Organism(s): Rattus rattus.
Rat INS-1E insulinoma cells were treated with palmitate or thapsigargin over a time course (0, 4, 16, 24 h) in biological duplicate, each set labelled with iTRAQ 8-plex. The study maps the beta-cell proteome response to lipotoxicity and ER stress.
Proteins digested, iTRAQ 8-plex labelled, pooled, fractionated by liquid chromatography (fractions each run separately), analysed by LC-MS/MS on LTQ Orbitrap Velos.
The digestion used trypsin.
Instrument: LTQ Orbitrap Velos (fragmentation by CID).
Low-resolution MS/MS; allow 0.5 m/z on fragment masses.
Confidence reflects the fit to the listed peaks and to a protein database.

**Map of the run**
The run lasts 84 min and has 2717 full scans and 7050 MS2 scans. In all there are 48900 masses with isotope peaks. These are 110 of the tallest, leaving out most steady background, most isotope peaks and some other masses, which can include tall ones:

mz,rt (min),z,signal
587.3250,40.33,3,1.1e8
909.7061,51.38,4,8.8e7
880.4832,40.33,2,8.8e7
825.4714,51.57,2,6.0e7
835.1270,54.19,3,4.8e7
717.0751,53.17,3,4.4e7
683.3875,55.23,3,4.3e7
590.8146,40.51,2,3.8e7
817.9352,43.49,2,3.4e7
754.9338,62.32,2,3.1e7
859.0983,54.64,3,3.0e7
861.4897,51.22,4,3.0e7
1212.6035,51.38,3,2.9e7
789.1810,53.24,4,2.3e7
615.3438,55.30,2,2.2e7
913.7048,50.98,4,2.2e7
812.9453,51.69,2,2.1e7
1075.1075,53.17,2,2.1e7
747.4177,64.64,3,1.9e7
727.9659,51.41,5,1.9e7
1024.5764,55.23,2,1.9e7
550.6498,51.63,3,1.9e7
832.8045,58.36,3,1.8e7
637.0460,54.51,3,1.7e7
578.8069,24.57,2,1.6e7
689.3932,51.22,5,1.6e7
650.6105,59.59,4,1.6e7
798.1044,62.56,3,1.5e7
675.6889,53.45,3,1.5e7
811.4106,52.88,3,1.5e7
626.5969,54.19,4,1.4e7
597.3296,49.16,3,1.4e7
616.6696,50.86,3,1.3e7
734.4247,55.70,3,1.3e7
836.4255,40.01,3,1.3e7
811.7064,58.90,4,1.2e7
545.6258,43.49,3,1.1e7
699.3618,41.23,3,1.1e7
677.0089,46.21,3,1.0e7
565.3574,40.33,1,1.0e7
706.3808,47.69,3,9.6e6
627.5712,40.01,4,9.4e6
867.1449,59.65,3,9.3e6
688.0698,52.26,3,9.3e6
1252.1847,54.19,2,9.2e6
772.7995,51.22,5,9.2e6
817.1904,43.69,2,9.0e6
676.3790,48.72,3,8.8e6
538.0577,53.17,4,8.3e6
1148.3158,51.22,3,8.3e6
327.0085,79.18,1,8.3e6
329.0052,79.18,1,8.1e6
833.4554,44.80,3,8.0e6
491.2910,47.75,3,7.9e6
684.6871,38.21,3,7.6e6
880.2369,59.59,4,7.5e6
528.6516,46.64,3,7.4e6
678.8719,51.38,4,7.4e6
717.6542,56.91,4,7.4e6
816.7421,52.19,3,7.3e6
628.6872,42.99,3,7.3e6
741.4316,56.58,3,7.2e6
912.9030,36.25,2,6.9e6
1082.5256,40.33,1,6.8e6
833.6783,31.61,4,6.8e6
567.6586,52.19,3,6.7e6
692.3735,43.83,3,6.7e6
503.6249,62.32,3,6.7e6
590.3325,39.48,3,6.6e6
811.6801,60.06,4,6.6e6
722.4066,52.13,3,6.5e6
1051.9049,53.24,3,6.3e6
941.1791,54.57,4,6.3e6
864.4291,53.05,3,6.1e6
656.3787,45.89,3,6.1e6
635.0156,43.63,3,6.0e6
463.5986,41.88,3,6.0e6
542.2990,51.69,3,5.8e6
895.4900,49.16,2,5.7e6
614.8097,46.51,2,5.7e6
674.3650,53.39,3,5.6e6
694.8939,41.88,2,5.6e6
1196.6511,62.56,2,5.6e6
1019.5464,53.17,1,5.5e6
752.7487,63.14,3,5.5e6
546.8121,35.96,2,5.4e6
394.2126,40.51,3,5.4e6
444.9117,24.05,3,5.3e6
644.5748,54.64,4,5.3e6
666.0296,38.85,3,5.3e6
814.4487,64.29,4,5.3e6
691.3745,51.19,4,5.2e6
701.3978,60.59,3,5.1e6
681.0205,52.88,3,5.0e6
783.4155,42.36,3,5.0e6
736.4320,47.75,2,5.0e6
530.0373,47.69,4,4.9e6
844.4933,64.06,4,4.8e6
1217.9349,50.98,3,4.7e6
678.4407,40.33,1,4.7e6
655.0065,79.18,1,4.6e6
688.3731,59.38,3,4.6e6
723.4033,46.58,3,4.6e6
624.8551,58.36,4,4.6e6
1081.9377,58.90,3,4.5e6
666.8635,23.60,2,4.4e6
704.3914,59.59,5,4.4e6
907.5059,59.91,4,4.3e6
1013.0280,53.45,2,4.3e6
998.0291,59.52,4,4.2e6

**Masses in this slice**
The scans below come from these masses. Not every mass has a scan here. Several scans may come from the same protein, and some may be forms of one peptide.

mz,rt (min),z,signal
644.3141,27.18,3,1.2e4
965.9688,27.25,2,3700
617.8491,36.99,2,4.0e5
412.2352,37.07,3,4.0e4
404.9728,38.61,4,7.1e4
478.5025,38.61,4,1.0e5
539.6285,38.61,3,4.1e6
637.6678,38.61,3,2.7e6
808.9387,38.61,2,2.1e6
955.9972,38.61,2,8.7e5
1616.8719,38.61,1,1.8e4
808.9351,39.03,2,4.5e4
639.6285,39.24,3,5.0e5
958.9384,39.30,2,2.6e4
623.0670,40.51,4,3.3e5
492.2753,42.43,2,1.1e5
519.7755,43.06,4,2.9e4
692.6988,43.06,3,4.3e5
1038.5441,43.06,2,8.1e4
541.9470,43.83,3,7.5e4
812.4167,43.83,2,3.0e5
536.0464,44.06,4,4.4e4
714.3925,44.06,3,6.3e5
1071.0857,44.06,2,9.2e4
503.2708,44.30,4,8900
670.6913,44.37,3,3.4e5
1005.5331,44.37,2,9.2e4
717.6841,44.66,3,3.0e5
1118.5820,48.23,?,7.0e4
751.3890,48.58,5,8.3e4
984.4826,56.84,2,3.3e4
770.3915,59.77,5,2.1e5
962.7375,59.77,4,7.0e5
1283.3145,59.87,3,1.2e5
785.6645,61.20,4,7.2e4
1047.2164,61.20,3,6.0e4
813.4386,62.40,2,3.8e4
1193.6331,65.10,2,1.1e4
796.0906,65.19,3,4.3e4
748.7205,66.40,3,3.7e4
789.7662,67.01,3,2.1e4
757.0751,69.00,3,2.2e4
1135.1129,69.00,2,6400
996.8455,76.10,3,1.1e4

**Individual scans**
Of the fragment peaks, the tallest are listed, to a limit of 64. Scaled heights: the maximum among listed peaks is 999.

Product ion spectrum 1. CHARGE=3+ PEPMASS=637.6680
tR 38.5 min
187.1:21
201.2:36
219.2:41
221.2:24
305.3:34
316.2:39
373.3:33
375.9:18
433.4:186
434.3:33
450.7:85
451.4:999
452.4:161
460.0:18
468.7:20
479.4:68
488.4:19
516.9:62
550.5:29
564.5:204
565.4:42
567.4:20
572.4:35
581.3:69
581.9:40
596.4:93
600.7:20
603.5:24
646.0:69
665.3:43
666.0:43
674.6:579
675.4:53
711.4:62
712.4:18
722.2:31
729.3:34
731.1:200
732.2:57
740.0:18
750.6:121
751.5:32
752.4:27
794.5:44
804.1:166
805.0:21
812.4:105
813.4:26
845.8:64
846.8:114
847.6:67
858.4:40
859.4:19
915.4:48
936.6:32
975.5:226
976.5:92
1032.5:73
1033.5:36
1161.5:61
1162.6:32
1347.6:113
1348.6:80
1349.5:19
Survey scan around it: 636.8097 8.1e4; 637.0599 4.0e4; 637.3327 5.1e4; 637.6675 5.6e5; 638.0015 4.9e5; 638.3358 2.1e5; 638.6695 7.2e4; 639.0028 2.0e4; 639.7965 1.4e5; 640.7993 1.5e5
Annotated peaks:
433.4  b1
451.4  y1
452.4  y1 isotope
468.7  y6^2+
479.4  b5-H2O^2+
516.9  b6^2+
550.5  y7^2+
564.5  y2
565.4  y2 isotope
572.4  b7-H2O^2+
581.3  b7^2+
596.4  b2
603.5  y3-H2O
646.0  b8^2+
665.3  b9-H2O^2+
674.6  b9^2+
711.4  b3
712.4  b3 isotope
731.1  b10^2+ or y10-H2O^2+
750.6  y4
751.5  y4 isotope
794.5  b4-H2O
812.4  b4
813.4  b4 isotope
936.6  y6
975.5  b5
976.5  b5 isotope
1032.5  b6
1033.5  b6 isotope
1161.5  b7
1162.6  b7 isotope
1347.6  b9
1348.6  b9 isotope
Possible identities:
- (itraq8)-QYDTYGEEGLK(itraq8) (0.99)

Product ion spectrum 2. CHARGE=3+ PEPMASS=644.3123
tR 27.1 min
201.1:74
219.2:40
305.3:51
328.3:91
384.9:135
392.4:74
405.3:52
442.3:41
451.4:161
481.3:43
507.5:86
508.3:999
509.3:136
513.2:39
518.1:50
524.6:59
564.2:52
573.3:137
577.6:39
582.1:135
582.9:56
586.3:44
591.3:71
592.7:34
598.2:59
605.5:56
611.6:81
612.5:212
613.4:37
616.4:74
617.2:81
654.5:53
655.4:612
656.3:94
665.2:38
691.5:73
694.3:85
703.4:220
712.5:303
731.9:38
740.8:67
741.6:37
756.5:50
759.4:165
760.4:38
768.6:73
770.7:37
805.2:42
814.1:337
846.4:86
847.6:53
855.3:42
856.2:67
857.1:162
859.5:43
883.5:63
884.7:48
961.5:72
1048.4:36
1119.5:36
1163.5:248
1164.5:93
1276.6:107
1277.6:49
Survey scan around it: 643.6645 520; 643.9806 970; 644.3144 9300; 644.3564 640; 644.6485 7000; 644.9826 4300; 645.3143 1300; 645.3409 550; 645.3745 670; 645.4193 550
Annotated peaks:
328.3  y3^2+
384.9  y4^2+
392.4  b1
442.3  y5^2+
451.4  y1
481.3  b6^2+
508.3  y2
509.3  y2 isotope
573.3  b8-H2O^2+
582.1  b8^2+
612.5  b3
613.4  b3 isotope
655.4  y3
656.3  y3 isotope
703.4  b10-H2O^2+
712.5  b10^2+
731.9  b11-H2O^2+
740.8  b11^2+
759.4  b4
760.4  b4 isotope
768.6  y4
846.4  b5
847.6  b5 isotope
883.5  y5
961.5  b6
1048.4  b7
1163.5  b8
1164.5  b8 isotope
1276.6  b9
1277.6  b9 isotope
Possible identities:
- (itraq8)-SGYM(ox)SDSDLM(ox)GK(itraq8) (0.99)

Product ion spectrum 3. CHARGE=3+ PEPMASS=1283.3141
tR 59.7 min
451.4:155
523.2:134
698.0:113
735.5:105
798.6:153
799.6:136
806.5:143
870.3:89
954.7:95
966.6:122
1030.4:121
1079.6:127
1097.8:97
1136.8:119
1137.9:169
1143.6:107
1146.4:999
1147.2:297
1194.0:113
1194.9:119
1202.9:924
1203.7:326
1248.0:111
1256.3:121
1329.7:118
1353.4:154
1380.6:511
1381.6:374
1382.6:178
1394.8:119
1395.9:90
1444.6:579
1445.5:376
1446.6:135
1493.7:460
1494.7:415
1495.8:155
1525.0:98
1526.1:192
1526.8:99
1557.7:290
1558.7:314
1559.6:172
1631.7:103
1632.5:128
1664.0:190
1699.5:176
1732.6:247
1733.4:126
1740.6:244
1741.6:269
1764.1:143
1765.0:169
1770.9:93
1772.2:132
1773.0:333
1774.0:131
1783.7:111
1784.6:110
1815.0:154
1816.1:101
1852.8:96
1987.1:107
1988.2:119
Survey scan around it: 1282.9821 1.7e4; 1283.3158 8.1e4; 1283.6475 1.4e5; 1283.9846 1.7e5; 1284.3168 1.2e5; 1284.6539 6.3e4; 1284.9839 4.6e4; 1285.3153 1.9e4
Annotated peaks:
451.4  y1
523.2  b1
698.0  y10^2+
798.6  y4
870.3  b4
954.7  y6
1030.4  b5
1097.8  y17^2+
1143.6  b6
1146.4  y18^2+
1202.9  y19^2+
1256.3  b19^2+
1329.7  b8
1353.4  y22^2+
1394.8  y10
1395.9  y10 isotope
1444.6  b9
1445.5  b9 isotope
1557.7  b10
1558.7  b10 isotope
1664.0  b26^2+
1699.5  b27^2+
1852.8  b13
Possible identities:
- (itraq8)-W(diox)M(ox)EAC(cam)LGEDLPPTTELEEGLRNGVYLAK(itraq8) (0.90)

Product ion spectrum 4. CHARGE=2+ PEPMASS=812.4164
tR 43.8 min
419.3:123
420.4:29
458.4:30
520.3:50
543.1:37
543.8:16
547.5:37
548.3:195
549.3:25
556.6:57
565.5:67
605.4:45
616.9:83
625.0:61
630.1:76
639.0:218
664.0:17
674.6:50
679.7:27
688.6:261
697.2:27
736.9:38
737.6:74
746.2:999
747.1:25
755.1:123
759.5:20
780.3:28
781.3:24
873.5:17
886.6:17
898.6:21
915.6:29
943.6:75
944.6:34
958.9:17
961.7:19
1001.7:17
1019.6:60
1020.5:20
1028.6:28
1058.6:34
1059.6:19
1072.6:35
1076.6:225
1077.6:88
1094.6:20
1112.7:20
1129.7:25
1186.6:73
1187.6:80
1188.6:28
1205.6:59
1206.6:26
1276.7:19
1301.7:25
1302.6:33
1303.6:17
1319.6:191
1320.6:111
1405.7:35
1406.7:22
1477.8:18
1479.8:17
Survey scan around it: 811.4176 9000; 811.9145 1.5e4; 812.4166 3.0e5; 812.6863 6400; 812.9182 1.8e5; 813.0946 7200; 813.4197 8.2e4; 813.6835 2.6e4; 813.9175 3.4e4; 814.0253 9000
Annotated peaks:
419.3  b1
420.4  b1 isotope
520.3  a2
548.3  b2
549.3  b2 isotope
605.4  b3
639.0  b9^2+
688.6  b10^2+
746.2  b11^2+
759.5  b5
898.6  b6-NH3
915.6  b6
1019.6  y9
1020.5  y9 isotope
1028.6  b7
1058.6  y10-H2O
1076.6  y10
1077.6  y10 isotope
1112.7  b8-NH3
1129.7  b8
1187.6  y11-H2O
1205.6  y11
1206.6  y11 isotope
Possible identities:
- (itraq8)-NEGPGRLTFVDD (0.99)

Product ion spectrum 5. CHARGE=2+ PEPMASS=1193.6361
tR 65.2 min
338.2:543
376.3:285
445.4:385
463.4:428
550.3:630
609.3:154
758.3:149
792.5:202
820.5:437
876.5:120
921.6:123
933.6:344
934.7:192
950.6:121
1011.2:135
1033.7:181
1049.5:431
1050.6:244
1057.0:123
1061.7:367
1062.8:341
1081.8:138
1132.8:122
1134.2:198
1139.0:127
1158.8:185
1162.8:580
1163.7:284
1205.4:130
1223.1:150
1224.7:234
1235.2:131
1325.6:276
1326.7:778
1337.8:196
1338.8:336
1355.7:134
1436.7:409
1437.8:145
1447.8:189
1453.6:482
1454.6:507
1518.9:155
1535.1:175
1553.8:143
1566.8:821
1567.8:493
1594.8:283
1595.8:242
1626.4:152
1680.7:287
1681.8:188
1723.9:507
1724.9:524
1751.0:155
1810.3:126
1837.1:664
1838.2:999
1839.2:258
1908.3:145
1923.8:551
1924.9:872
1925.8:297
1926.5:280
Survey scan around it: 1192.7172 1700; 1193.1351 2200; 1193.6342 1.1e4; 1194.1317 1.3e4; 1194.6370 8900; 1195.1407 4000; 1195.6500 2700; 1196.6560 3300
Annotated peaks:
338.2  y2
376.3  b1
445.4  b2-H2O
463.4  b2
550.3  y4
792.5  y6 or a5
820.5  b5
921.6  y7
933.6  b6
934.7  b6 isotope
1033.7  a7
1049.5  y8
1050.6  y8 isotope
1061.7  b7
1224.7  b8
1325.6  y10
1337.8  b9
1436.7  y11-NH3
1437.8  y11-NH3 isotope
1447.8  b10-H2O
1453.6  y11
1454.6  y11 isotope
1566.8  y12
1567.8  y12 isotope
1594.8  b11
1595.8  b11 isotope
1723.9  b12
1724.9  b12 isotope
1837.1  b13
Possible identities:
- (itraq8)-ASPFLLQYIQEEIPDYR (0.99)

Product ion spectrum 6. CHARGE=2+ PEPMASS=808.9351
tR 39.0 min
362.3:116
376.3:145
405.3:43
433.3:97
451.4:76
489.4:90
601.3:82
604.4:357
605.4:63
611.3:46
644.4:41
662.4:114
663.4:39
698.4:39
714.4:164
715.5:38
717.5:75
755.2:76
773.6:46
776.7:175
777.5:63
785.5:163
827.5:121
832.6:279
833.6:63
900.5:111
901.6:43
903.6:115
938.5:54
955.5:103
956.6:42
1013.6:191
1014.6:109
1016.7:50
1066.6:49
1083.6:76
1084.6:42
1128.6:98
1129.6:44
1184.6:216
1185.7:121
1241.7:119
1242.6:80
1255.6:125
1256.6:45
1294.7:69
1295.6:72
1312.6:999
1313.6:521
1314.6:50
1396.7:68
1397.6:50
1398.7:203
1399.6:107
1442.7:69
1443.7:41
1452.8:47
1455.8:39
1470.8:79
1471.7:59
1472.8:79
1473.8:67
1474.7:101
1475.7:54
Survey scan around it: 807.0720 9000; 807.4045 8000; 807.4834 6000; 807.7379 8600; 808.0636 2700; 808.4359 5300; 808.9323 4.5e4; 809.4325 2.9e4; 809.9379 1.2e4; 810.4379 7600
Annotated peaks:
376.3  b1
433.3  y1-H2O
451.4  y1
489.4  b2
604.4  b3
605.4  b3 isotope
611.3  y2
698.4  y3
717.5  b4
785.5  y4
832.6  b5
833.6  b5 isotope
900.5  y5
1013.6  y6
1014.6  y6 isotope
1128.6  y7
1129.6  y7 isotope
1241.7  y8
1242.6  y8 isotope
Possible identities:
- (itraq8)-ALDLDSSC(cam)K(itraq8) (0.90)

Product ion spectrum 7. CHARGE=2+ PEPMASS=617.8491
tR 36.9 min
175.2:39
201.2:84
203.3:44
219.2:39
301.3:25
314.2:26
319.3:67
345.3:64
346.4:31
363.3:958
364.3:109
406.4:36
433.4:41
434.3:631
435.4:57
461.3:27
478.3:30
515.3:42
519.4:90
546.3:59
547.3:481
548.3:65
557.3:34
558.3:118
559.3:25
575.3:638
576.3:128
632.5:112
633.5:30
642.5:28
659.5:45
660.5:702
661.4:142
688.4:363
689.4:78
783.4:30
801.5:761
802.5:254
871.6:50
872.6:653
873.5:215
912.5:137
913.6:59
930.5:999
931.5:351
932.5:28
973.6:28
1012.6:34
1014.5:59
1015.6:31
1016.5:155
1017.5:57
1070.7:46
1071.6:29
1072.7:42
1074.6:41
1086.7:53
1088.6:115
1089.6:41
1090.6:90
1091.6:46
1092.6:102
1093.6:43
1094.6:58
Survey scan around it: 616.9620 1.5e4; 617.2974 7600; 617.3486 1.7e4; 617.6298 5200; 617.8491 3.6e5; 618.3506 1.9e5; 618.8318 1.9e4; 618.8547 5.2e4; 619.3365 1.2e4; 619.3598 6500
Annotated peaks:
175.2  y1
345.3  y3-H2O
363.3  y3
364.3  y3 isotope
406.4  a1
434.3  b1
435.4  b1 isotope
461.3  y4-NH3
478.3  y4
519.4  a2
547.3  b2
548.3  b2 isotope
557.3  y5-H2O
558.3  y5-NH3
559.3  y5-NH3 isotope
575.3  y5
576.3  y5 isotope
632.5  a3
642.5  b3-H2O
660.5  b3
661.4  b3 isotope
688.4  y6
689.4  y6 isotope
783.4  y7-H2O
801.5  y7
802.5  y7 isotope
872.6  b5
873.5  b5 isotope
973.6  b6
Possible identities:
- (itraq8)-ELLPDTSR (0.99)

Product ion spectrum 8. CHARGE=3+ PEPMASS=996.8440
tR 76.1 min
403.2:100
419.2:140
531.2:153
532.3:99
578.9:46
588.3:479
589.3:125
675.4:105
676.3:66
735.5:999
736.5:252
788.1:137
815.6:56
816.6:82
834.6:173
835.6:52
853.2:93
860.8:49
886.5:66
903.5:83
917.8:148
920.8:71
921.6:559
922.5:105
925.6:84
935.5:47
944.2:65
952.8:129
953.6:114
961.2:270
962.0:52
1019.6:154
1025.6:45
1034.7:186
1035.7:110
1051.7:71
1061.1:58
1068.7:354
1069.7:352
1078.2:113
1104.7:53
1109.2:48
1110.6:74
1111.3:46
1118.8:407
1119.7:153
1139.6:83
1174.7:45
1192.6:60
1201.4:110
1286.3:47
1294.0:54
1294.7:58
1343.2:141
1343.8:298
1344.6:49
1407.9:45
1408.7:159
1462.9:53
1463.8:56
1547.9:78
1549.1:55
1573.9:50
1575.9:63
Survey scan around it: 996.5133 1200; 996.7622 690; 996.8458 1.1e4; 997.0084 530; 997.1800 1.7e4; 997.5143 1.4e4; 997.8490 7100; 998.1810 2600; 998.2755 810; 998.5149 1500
Annotated peaks: -
Possible identities: not identified

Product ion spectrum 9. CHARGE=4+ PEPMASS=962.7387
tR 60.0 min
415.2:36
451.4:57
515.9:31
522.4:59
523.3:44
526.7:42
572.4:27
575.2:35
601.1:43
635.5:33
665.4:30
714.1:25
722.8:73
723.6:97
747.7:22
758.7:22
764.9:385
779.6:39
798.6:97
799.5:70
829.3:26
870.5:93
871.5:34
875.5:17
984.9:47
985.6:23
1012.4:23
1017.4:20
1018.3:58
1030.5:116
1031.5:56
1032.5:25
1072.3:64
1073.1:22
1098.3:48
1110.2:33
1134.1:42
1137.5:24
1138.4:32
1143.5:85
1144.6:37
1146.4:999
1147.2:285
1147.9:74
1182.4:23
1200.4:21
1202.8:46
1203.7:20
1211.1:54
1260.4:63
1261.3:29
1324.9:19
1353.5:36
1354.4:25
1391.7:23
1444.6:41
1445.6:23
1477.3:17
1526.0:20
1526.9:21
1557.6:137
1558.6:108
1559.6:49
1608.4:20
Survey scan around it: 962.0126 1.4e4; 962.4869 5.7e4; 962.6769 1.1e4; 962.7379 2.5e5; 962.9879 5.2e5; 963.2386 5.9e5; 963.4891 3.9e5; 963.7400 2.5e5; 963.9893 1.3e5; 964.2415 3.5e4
Annotated peaks:
451.4  y1
522.4  y2
635.5  y3
764.9  y18^3+
798.6  y4
870.5  b4
871.5  b4 isotope
1012.4  b5-H2O
1030.5  b5
1031.5  b5 isotope
1143.5  b6
1144.6  b6 isotope
1146.4  y18^2+
1202.8  y19^2+
1260.4  y20^2+
1353.5  y22^2+
1444.6  b9
1445.6  b9 isotope
1557.6  b10
1558.6  b10 isotope
Possible identities:
- (itraq8)-W(diox)M(ox)EAC(cam)LGEDLPPTTELEEGLRNGVYLAK(itraq8) (0.40)

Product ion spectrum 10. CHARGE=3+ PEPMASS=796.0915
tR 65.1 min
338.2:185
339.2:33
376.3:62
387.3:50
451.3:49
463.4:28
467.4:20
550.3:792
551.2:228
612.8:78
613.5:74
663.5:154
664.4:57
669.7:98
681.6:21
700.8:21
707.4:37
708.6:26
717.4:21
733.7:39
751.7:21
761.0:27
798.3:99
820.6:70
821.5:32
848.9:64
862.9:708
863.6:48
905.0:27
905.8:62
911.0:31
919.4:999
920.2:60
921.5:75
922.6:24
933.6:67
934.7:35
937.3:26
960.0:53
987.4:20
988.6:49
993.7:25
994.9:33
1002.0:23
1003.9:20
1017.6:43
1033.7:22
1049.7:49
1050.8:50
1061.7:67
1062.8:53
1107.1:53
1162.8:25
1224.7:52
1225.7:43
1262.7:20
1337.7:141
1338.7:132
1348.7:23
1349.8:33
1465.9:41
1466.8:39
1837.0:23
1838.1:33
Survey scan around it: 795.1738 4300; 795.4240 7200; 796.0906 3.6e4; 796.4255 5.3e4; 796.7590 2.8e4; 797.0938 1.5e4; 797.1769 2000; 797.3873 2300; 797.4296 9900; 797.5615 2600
Same neutral mass as scan 5, at another charge and at about the same time. Shared peaks include that scan's b7, b8, b9, b13, y2, y4, y7 and y8.
Annotated peaks:
338.2  y2
376.3  b1
463.4  b2
550.3  y4
551.2  y4 isotope
612.8  b8^2+
663.5  y5 or y10^2+
669.7  b9^2+
707.4  b4
733.7  b10^2+
798.3  b11^2+
820.6  b5
821.5  b5 isotope
862.9  b12^2+
905.0  y14-H2O^2+
919.4  b13^2+
921.5  y7
922.6  y7 isotope
933.6  b6
934.7  b6 isotope
1033.7  a7
1049.7  y8
1061.7  b7
1062.8  b7 isotope
1162.8  y9
1224.7  b8
1225.7  b8 isotope
1337.7  b9
1338.7  b9 isotope
1465.9  b10
1466.8  b10 isotope
1837.0  b13
Possible identities:
- (itraq8)-ASPFLLQYIQEEIPDYR (0.99)

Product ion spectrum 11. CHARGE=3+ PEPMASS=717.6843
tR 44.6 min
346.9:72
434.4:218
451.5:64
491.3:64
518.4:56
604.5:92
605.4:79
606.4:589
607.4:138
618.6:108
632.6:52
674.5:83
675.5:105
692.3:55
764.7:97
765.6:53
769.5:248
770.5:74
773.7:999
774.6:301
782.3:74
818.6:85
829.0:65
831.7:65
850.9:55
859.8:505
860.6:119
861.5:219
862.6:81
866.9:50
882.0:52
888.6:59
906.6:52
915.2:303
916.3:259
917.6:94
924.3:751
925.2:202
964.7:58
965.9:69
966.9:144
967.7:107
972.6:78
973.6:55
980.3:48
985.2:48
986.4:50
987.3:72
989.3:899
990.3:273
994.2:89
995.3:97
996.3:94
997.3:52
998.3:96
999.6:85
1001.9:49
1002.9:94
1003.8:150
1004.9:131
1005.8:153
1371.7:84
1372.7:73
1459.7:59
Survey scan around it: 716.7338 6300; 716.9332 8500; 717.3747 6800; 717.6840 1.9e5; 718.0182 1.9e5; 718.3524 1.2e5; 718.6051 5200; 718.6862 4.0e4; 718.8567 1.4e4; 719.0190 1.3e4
Annotated peaks:
346.9  y5^2+
434.4  b1
491.3  b2
606.4  b3
607.4  b3 isotope
618.6  y10^2+
674.5  y5-H2O
675.5  y5-NH3
764.7  y12-H2O^2+
769.5  b4
770.5  b4 isotope
773.7  y12^2+
859.8  y14^2+
861.5  y7-NH3
862.6  y7-NH3 isotope
882.0  b12^2+
989.3  b14^2+
1459.7  b10
Possible identities:
- (itraq8)-EGDYFTQQGEFRVDR (0.99)

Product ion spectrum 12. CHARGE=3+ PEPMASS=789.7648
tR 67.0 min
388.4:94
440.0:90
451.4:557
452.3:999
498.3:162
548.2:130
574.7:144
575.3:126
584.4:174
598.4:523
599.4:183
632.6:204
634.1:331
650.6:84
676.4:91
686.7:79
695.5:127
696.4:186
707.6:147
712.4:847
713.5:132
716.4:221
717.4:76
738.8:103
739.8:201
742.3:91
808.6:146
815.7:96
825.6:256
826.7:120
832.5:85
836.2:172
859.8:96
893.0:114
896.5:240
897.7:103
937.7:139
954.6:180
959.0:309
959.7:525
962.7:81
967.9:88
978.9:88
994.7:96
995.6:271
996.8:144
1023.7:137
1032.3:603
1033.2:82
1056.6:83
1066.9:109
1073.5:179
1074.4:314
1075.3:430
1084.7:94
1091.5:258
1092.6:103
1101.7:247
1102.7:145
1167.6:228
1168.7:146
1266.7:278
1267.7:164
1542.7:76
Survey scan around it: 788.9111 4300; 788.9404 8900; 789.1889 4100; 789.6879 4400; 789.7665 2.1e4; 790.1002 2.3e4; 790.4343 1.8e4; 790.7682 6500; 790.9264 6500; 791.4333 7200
Annotated peaks:
451.4  y1
452.3  b1
575.3  b8-H2O^2+
584.4  b8^2+
598.4  y2
599.4  y2 isotope
634.1  b9^2+
686.7  y9^2+
695.5  y3-NH3
696.4  b3
707.6  b10^2+
712.4  y3
713.5  y3 isotope
825.6  y4
826.7  y4 isotope
896.5  b5
897.7  b5 isotope
954.6  y5
959.0  b14^2+ or y14^2+
995.6  b6
996.8  b6 isotope
1084.7  y6-NH3
1101.7  y6
1102.7  y6 isotope
1167.6  b8
1168.7  b8 isotope
1266.7  b9
1267.7  b9 isotope
1542.7  b11
Possible identities:
- (itraq8)-M(ox)PFSLVGDVFELNFK(itraq8) (0.99)

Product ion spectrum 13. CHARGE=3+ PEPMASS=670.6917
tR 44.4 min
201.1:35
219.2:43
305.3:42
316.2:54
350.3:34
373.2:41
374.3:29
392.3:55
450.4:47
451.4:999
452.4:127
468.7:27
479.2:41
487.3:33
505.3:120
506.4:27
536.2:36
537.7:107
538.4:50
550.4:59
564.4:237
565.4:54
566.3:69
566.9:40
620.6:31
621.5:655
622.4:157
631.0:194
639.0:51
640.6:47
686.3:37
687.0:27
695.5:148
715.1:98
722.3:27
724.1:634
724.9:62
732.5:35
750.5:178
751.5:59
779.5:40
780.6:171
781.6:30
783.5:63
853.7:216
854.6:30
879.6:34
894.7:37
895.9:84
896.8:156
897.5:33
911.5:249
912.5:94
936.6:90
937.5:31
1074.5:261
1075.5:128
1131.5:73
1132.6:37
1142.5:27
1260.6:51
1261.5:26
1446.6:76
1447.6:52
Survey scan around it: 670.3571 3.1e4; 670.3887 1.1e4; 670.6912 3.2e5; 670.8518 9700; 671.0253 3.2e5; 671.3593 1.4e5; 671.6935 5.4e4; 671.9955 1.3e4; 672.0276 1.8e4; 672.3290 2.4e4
Annotated peaks:
392.3  b1
451.4  y1
452.4  y1 isotope
468.7  y6^2+
487.3  b2-H2O
505.3  b2
506.4  b2 isotope
537.7  b6^2+
550.4  y7^2+
564.4  y2
565.4  y2 isotope
566.3  b7^2+
621.5  y3
622.4  y3 isotope
631.0  b8^2+
686.3  b9-H2O^2+
695.5  b9^2+
715.1  b10-H2O^2+
724.1  b10^2+
732.5  y4-H2O
750.5  y4
751.5  y4 isotope
780.6  b11^2+
783.5  b4
879.6  y5
911.5  b5
912.5  b5 isotope
936.6  y6
937.5  y6 isotope
1074.5  b6
1075.5  b6 isotope
1131.5  b7
1132.6  b7 isotope
1260.6  b8
1261.5  b8 isotope
1446.6  b10
1447.6  b10 isotope
Possible identities:
- (itraq8)-SLYDQYGEEGLK(itraq8) (0.99)

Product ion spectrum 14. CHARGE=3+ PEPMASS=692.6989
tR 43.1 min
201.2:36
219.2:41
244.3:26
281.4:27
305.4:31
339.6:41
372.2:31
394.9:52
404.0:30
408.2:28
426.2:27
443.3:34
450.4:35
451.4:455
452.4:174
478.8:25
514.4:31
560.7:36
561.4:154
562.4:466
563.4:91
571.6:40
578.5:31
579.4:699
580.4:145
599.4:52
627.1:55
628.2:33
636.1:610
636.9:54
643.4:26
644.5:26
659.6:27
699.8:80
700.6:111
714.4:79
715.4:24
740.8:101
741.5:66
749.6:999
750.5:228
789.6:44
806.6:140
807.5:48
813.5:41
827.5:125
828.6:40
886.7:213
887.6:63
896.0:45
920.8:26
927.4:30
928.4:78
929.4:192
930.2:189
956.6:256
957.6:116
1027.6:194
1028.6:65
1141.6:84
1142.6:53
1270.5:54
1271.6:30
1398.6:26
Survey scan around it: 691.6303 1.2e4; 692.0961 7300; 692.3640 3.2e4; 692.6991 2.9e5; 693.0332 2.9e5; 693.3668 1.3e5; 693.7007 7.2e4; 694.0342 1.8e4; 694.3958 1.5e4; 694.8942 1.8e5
Annotated peaks:
451.4  y1
514.4  b6^2+
562.4  b7-H2O^2+ or y2-NH3
579.4  y2
580.4  y2 isotope
599.4  b2
636.1  b8^2+
699.8  b9^2+
714.4  b3
715.4  b3 isotope
749.6  b10^2+
789.6  y4-NH3
806.6  y4
807.5  y4 isotope
827.5  b4
828.6  b4 isotope
956.6  b5
957.6  b5 isotope
1027.6  b6
1028.6  b6 isotope
1141.6  b7
1142.6  b7 isotope
1270.5  b8
1271.6  b8 isotope
1398.6  b9
Possible identities:
- (itraq8)-M(ox)FDLEANEQVQK(itraq8) (0.99)

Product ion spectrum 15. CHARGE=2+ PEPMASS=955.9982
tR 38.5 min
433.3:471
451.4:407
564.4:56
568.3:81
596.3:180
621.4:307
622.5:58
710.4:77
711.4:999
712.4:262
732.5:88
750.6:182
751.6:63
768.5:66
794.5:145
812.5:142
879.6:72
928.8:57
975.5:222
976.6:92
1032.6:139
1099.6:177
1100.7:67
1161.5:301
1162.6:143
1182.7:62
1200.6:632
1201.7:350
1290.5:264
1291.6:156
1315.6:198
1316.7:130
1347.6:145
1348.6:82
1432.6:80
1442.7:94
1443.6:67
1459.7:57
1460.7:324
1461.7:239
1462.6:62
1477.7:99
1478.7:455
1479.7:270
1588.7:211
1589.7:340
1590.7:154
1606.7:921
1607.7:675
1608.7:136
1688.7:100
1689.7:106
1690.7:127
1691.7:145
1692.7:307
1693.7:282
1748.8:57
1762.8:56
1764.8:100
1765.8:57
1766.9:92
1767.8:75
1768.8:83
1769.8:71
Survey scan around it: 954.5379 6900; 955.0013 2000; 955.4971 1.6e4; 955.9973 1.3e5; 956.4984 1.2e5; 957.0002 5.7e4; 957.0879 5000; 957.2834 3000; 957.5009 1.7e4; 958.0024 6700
Same neutral mass as scan 1, at another charge and at about the same time. Recurring here: that scan's b4, b5, b6, b7, b9, y1, y2 and y4.
Annotated peaks:
433.3  b1
451.4  y1
564.4  y2
568.3  a2
596.3  b2
621.4  y3
622.5  y3 isotope
711.4  b3
712.4  b3 isotope
732.5  y4-H2O
750.6  y4
751.6  y4 isotope
794.5  b4-H2O
812.5  b4
879.6  y5
975.5  b5
976.6  b5 isotope
1032.6  b6
1099.6  y7
1100.7  y7 isotope
1161.5  b7
1162.6  b7 isotope
1182.7  y8-H2O
1200.6  y8
1201.7  y8 isotope
1290.5  b8
1291.6  b8 isotope
1315.6  y9
1316.7  y9 isotope
1347.6  b9
1348.6  b9 isotope
1442.7  b10-H2O
1460.7  b10
1478.7  y10
1479.7  y10 isotope
Possible identities:
- (itraq8)-QYDTYGEEGLK(itraq8) (0.99)

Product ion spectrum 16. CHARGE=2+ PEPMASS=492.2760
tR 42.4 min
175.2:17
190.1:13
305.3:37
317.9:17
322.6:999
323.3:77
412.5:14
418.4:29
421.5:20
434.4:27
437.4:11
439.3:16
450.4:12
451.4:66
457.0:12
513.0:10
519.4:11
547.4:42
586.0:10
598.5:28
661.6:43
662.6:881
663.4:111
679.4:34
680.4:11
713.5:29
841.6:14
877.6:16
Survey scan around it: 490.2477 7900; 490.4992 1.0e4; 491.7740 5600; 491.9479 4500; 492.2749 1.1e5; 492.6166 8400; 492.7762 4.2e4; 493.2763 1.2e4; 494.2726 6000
Annotated peaks: -
Possible identities: no reliable match

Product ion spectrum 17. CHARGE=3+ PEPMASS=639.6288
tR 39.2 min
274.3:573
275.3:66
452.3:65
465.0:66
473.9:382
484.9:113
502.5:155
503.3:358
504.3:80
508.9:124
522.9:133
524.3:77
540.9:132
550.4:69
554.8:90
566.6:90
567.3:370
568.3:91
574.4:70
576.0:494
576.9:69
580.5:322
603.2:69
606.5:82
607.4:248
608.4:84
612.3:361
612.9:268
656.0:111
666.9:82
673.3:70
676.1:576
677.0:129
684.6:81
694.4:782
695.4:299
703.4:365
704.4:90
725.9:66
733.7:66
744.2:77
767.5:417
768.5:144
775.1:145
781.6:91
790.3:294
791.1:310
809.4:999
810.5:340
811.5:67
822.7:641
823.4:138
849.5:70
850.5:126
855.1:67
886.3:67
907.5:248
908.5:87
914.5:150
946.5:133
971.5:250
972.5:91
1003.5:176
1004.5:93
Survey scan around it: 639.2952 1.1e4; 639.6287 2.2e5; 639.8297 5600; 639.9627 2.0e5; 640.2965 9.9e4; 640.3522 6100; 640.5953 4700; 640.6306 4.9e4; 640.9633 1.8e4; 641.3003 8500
Annotated peaks:
274.3  y2
452.3  b1
473.9  y8^2+
502.5  y9^2+
550.4  y4
554.8  b7^2+
567.3  b2
568.3  b2 isotope
576.0  y10^2+
607.4  y5
608.4  y5 isotope
612.3  b8^2+
656.0  b9^2+
666.9  y12-H2O^2+
676.1  y12^2+
684.6  b10^2+
694.4  y6
695.4  y6 isotope
767.5  b4
768.5  b4 isotope
809.4  y7
810.5  y7 isotope
822.7  b12^2+
914.5  b5
946.5  y8
971.5  b6
972.5  b6 isotope
1003.5  y9
1004.5  y9 isotope
Possible identities:
- (itraq8)-M(ox)DAEFGHDSGFEVR (0.99)

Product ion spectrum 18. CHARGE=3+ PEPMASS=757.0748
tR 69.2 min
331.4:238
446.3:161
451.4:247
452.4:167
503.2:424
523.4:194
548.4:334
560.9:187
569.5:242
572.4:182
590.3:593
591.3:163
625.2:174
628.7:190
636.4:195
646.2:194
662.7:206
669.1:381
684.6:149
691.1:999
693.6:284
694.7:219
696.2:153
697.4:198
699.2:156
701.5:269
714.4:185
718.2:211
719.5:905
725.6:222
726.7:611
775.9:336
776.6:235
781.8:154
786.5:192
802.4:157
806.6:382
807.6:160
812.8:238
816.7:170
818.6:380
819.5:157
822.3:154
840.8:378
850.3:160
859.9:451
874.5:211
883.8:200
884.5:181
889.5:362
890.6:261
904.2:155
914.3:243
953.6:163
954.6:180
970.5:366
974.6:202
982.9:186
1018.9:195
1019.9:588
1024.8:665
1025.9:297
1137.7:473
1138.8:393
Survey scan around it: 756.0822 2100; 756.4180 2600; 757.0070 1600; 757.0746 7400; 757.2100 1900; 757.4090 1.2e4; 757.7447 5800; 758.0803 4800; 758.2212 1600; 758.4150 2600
Annotated peaks:
331.4  y3
446.3  y4
503.2  y5
523.4  b2
572.4  y6-H2O
590.3  y6
591.3  y6 isotope
636.4  b3
691.1  b10^2+
693.6  b4
701.5  y7-H2O
719.5  y7
726.7  b11^2+
775.9  b12^2+
806.6  b5
807.6  b5 isotope
818.6  y8
819.5  y8 isotope
840.8  b13^2+
889.5  y9
890.6  y9 isotope
953.6  b6
970.5  b16^2+
1019.9  b17^2+
1024.8  b7
1025.9  b7 isotope
1137.7  b8
1138.8  b8 isotope
Possible identities:
- (itraq8)-FALGIFAINEAVESGDVGR (0.99)

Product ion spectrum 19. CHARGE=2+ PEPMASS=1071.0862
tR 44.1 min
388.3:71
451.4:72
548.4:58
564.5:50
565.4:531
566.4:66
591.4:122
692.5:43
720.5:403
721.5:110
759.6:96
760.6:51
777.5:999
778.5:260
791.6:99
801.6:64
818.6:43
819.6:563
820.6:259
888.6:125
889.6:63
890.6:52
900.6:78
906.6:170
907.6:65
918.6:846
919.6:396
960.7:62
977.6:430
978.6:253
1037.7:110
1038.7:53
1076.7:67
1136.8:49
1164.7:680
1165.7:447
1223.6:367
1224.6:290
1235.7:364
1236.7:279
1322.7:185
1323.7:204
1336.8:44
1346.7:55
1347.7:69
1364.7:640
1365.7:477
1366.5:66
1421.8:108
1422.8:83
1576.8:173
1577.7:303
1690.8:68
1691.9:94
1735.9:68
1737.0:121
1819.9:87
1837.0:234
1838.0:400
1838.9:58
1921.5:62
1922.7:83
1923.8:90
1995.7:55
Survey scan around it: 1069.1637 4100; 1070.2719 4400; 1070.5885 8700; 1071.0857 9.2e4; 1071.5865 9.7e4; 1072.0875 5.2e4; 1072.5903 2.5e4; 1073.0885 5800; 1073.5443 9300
Annotated peaks:
451.4  y1
548.4  y2-NH3
565.4  y2
566.4  y2 isotope
591.4  b3
692.5  a4
720.5  b4
721.5  b4 isotope
777.5  y4
778.5  y4 isotope
801.6  b5-H2O
819.6  b5
820.6  b5 isotope
888.6  y5-H2O
900.6  b6-H2O
906.6  y5
907.6  y5 isotope
918.6  b6
919.6  b6 isotope
960.7  y6-NH3
977.6  y6
978.6  y6 isotope
1037.7  a7
1076.7  y7
1136.8  a8
1164.7  b8
1165.7  b8 isotope
1223.6  y8
1224.6  y8 isotope
1235.7  b9
1236.7  b9 isotope
1322.7  y9
1336.8  a10
1346.7  b10-H2O
1347.7  b10-NH3
1364.7  b10
1365.7  b10 isotope
1421.8  y10
1422.8  y10 isotope
1576.8  b12
1690.8  b13
1735.9  y13
Possible identities:
- (itraq8)-TGQEVVFVAEPDNK(itraq8) (0.99)

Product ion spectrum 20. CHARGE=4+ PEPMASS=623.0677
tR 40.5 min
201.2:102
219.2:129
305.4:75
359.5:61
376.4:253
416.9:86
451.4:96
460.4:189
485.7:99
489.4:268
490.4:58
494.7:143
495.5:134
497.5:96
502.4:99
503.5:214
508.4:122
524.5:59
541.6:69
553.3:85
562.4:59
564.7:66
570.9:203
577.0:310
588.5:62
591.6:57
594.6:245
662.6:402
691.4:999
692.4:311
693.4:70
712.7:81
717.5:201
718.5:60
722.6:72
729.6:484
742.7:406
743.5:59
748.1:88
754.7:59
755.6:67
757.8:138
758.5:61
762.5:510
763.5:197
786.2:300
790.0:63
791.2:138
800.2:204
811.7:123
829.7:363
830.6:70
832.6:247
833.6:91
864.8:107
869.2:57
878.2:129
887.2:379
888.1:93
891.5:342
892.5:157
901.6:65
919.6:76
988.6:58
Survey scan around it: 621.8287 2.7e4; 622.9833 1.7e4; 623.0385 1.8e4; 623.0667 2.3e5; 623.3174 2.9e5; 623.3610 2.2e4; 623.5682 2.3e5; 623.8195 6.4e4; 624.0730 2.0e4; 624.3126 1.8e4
Relative to scan 6, this peptide measures about 872.39 Da heavier. Recurring here: scan 6's b1, b2, b4 and b5.
Annotated peaks:
376.4  b1
489.4  b2
490.4  b2 isotope
662.6  y9^2+
691.4  y6
692.4  y6 isotope
717.5  b4
718.5  b4 isotope
742.7  y10^2+
762.5  y7
763.5  y7 isotope
786.2  y11^2+
791.2  b9-H2O^2+
800.2  b9^2+
829.7  y12^2+
832.6  b5
833.6  b5 isotope
864.8  b10^2+
887.2  y13^2+
891.5  y8
892.5  y8 isotope
901.6  b6-H2O
919.6  b6
988.6  b7-H2O
Possible identities:
- (itraq8)-ALDLDSSC(cam)K(itraq8)EAAD(-h2o)GYQR (0.80)

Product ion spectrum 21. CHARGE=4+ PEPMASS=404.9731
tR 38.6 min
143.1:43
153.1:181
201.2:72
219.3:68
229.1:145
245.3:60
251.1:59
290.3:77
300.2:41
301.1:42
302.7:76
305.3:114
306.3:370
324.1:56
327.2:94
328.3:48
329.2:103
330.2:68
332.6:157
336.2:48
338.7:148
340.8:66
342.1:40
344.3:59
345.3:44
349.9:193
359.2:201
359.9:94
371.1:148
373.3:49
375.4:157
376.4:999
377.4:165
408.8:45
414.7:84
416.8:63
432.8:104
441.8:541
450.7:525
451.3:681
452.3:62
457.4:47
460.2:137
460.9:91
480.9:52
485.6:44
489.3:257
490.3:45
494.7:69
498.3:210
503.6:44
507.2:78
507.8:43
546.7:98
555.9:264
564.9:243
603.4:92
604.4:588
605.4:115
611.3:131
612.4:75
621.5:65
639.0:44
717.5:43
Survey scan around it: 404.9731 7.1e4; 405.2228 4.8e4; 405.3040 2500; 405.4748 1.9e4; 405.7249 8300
The same neutral mass as scan 6, at another charge and at about the same time. Recurring here: that scan's b1, b2, b3, b4, y1 and y2.
Annotated peaks:
306.3  y2^2+
349.9  y3^2+
359.2  b4^2+
376.4  b1
377.4  b1 isotope
416.8  b5^2+
441.8  y5-H2O^2+
450.7  y5^2+
451.3  y1
452.3  y1 isotope
460.2  b6^2+
489.3  b2
490.3  b2 isotope
498.3  y6-H2O^2+
555.9  y7-H2O^2+
564.9  y7^2+
604.4  b3
605.4  b3 isotope
611.3  y2
621.5  y8^2+
717.5  b4
Possible identities:
- (itraq8)-ALDLDSSC(cam)K(itraq8) (0.99)

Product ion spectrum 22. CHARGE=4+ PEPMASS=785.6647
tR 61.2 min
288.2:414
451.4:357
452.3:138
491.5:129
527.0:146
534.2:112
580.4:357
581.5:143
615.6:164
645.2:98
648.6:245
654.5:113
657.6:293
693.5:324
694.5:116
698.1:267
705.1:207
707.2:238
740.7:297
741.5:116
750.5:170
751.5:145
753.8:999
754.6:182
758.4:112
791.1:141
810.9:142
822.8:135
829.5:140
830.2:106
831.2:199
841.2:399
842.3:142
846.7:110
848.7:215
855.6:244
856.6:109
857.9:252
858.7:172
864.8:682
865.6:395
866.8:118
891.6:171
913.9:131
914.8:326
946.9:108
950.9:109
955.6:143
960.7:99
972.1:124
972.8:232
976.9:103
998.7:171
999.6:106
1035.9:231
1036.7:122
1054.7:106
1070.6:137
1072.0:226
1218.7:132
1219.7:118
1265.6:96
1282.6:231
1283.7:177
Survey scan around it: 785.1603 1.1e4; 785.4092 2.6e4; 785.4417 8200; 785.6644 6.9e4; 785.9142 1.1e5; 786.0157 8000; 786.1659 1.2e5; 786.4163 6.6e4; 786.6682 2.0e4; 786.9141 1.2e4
Annotated peaks:
451.4  y1
452.3  y1 isotope
534.2  b3
580.4  y2
581.5  y2 isotope
693.5  y3
694.5  y3 isotope
698.1  b12-H2O^2+
705.1  y10^2+
707.2  b12^2+
750.5  b5-H2O
791.1  y12^2+
831.2  b14^2+
855.6  b6
856.6  b6 isotope
864.8  y13^2+
950.9  b17^2+
998.7  y6
1035.9  y16^2+
1070.6  b9
1072.0  b19^2+
Possible identities:
- (itraq8)-GTASFSGSAQDVFTAPAIEFSALEK(itraq8) (0.99)

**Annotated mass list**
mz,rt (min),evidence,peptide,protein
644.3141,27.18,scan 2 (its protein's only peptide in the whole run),(itraq8)-SGYM(ox)SDSDLM(ox)GK(itraq8),Nav1 (rests on one peptide)
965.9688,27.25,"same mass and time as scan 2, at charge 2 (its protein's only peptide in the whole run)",(itraq8)-SGYM(ox)SDSDLM(ox)GK(itraq8),Nav1 (rests on one peptide)
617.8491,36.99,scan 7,(itraq8)-ELLPDTSR,Ncbp3
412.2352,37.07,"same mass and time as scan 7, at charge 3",(itraq8)-ELLPDTSR,Ncbp3
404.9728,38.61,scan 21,(itraq8)-ALDLDSSC(cam)K(itraq8),Stip1
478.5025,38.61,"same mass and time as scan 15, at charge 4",(itraq8)-QYDTYGEEGLK(itraq8),Dnajb11
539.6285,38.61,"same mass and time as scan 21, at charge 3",(itraq8)-ALDLDSSC(cam)K(itraq8),Stip1
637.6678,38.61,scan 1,(itraq8)-QYDTYGEEGLK(itraq8),Dnajb11
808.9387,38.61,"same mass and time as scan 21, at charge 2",(itraq8)-ALDLDSSC(cam)K(itraq8),Stip1
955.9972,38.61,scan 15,(itraq8)-QYDTYGEEGLK(itraq8),Dnajb11
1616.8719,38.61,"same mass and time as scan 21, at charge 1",(itraq8)-ALDLDSSC(cam)K(itraq8),Stip1
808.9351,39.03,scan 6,(itraq8)-ALDLDSSC(cam)K(itraq8),Stip1
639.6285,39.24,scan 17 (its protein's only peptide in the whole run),(itraq8)-M(ox)DAEFGHDSGFEVR,App (rests on one peptide)
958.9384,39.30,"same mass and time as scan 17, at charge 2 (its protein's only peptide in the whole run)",(itraq8)-M(ox)DAEFGHDSGFEVR,App (rests on one peptide)
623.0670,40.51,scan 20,(itraq8)-ALDLDSSC(cam)K(itraq8)EAAD(-h2o)GYQR (uncertain),"Stip1, if the peptide is right"
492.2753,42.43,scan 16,unknown,-
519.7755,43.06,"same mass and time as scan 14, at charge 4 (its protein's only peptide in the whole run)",(itraq8)-M(ox)FDLEANEQVQK(itraq8),Dpp6 (rests on one peptide)
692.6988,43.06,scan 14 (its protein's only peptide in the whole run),(itraq8)-M(ox)FDLEANEQVQK(itraq8),Dpp6 (rests on one peptide)
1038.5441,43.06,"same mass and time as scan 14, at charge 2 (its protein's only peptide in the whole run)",(itraq8)-M(ox)FDLEANEQVQK(itraq8),Dpp6 (rests on one peptide)
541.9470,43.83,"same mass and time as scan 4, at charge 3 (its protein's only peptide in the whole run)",(itraq8)-NEGPGRLTFVDD,Dnajc25 (rests on one peptide)
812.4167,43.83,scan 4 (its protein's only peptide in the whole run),(itraq8)-NEGPGRLTFVDD,Dnajc25 (rests on one peptide)
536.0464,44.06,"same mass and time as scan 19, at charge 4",(itraq8)-TGQEVVFVAEPDNK(itraq8),Rpn2
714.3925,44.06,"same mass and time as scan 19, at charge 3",(itraq8)-TGQEVVFVAEPDNK(itraq8),Rpn2
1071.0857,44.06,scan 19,(itraq8)-TGQEVVFVAEPDNK(itraq8),Rpn2
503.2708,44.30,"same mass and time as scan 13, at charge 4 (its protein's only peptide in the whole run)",(itraq8)-SLYDQYGEEGLK(itraq8),Dnajb5 (rests on one peptide)
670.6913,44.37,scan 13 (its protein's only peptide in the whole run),(itraq8)-SLYDQYGEEGLK(itraq8),Dnajb5 (rests on one peptide)
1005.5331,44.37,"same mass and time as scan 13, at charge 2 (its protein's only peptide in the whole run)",(itraq8)-SLYDQYGEEGLK(itraq8),Dnajb5 (rests on one peptide)
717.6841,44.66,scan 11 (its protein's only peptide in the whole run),(itraq8)-EGDYFTQQGEFRVDR,Stt3b (rests on one peptide)
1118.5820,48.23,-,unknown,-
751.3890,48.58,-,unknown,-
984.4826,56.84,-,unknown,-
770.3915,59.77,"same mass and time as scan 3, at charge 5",(itraq8)-W(diox)M(ox)EAC(cam)LGEDLPPTTELEEGLRNGVYLAK(itraq8),Iqgap1
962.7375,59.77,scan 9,(itraq8)-W(diox)M(ox)EAC(cam)LGEDLPPTTELEEGLRNGVYLAK(itraq8) (only a guess),"Iqgap1, if the peptide is right"
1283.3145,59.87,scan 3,(itraq8)-W(diox)M(ox)EAC(cam)LGEDLPPTTELEEGLRNGVYLAK(itraq8),Iqgap1
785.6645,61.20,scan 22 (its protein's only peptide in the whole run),(itraq8)-GTASFSGSAQDVFTAPAIEFSALEK(itraq8),Txndc11 (rests on one peptide)
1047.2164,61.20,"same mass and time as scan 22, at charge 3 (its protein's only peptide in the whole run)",(itraq8)-GTASFSGSAQDVFTAPAIEFSALEK(itraq8),Txndc11 (rests on one peptide)
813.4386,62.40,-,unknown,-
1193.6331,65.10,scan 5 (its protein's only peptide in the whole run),(itraq8)-ASPFLLQYIQEEIPDYR,Prpsap2 (rests on one peptide)
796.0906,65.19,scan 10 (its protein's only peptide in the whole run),(itraq8)-ASPFLLQYIQEEIPDYR,Prpsap2 (rests on one peptide)
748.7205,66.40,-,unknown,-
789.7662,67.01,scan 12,(itraq8)-M(ox)PFSLVGDVFELNFK(itraq8),Rpn2
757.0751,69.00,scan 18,(itraq8)-FALGIFAINEAVESGDVGR,Iqgap1
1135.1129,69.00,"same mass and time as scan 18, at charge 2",(itraq8)-FALGIFAINEAVESGDVGR,Iqgap1
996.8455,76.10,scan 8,unknown,-

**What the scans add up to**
- Scans 3 and 18: 2 peptides of IQ motif containing GTPase activating protein 1 (Iqgap1, A0A8I6AJK7, Rattus norvegicus). These scans cover residues 172-199 and 742-760 of its 1776 residues. Scan 9 may belong here too.
- Scans 12 and 19: 2 peptides of Dolichyl-diphosphooligosaccharide--protein glycosyltransferase subunit 2 (Rpn2, P25235, Rattus norvegicus). These scans cover residues 323-337 and 443-456 of its 631 residues.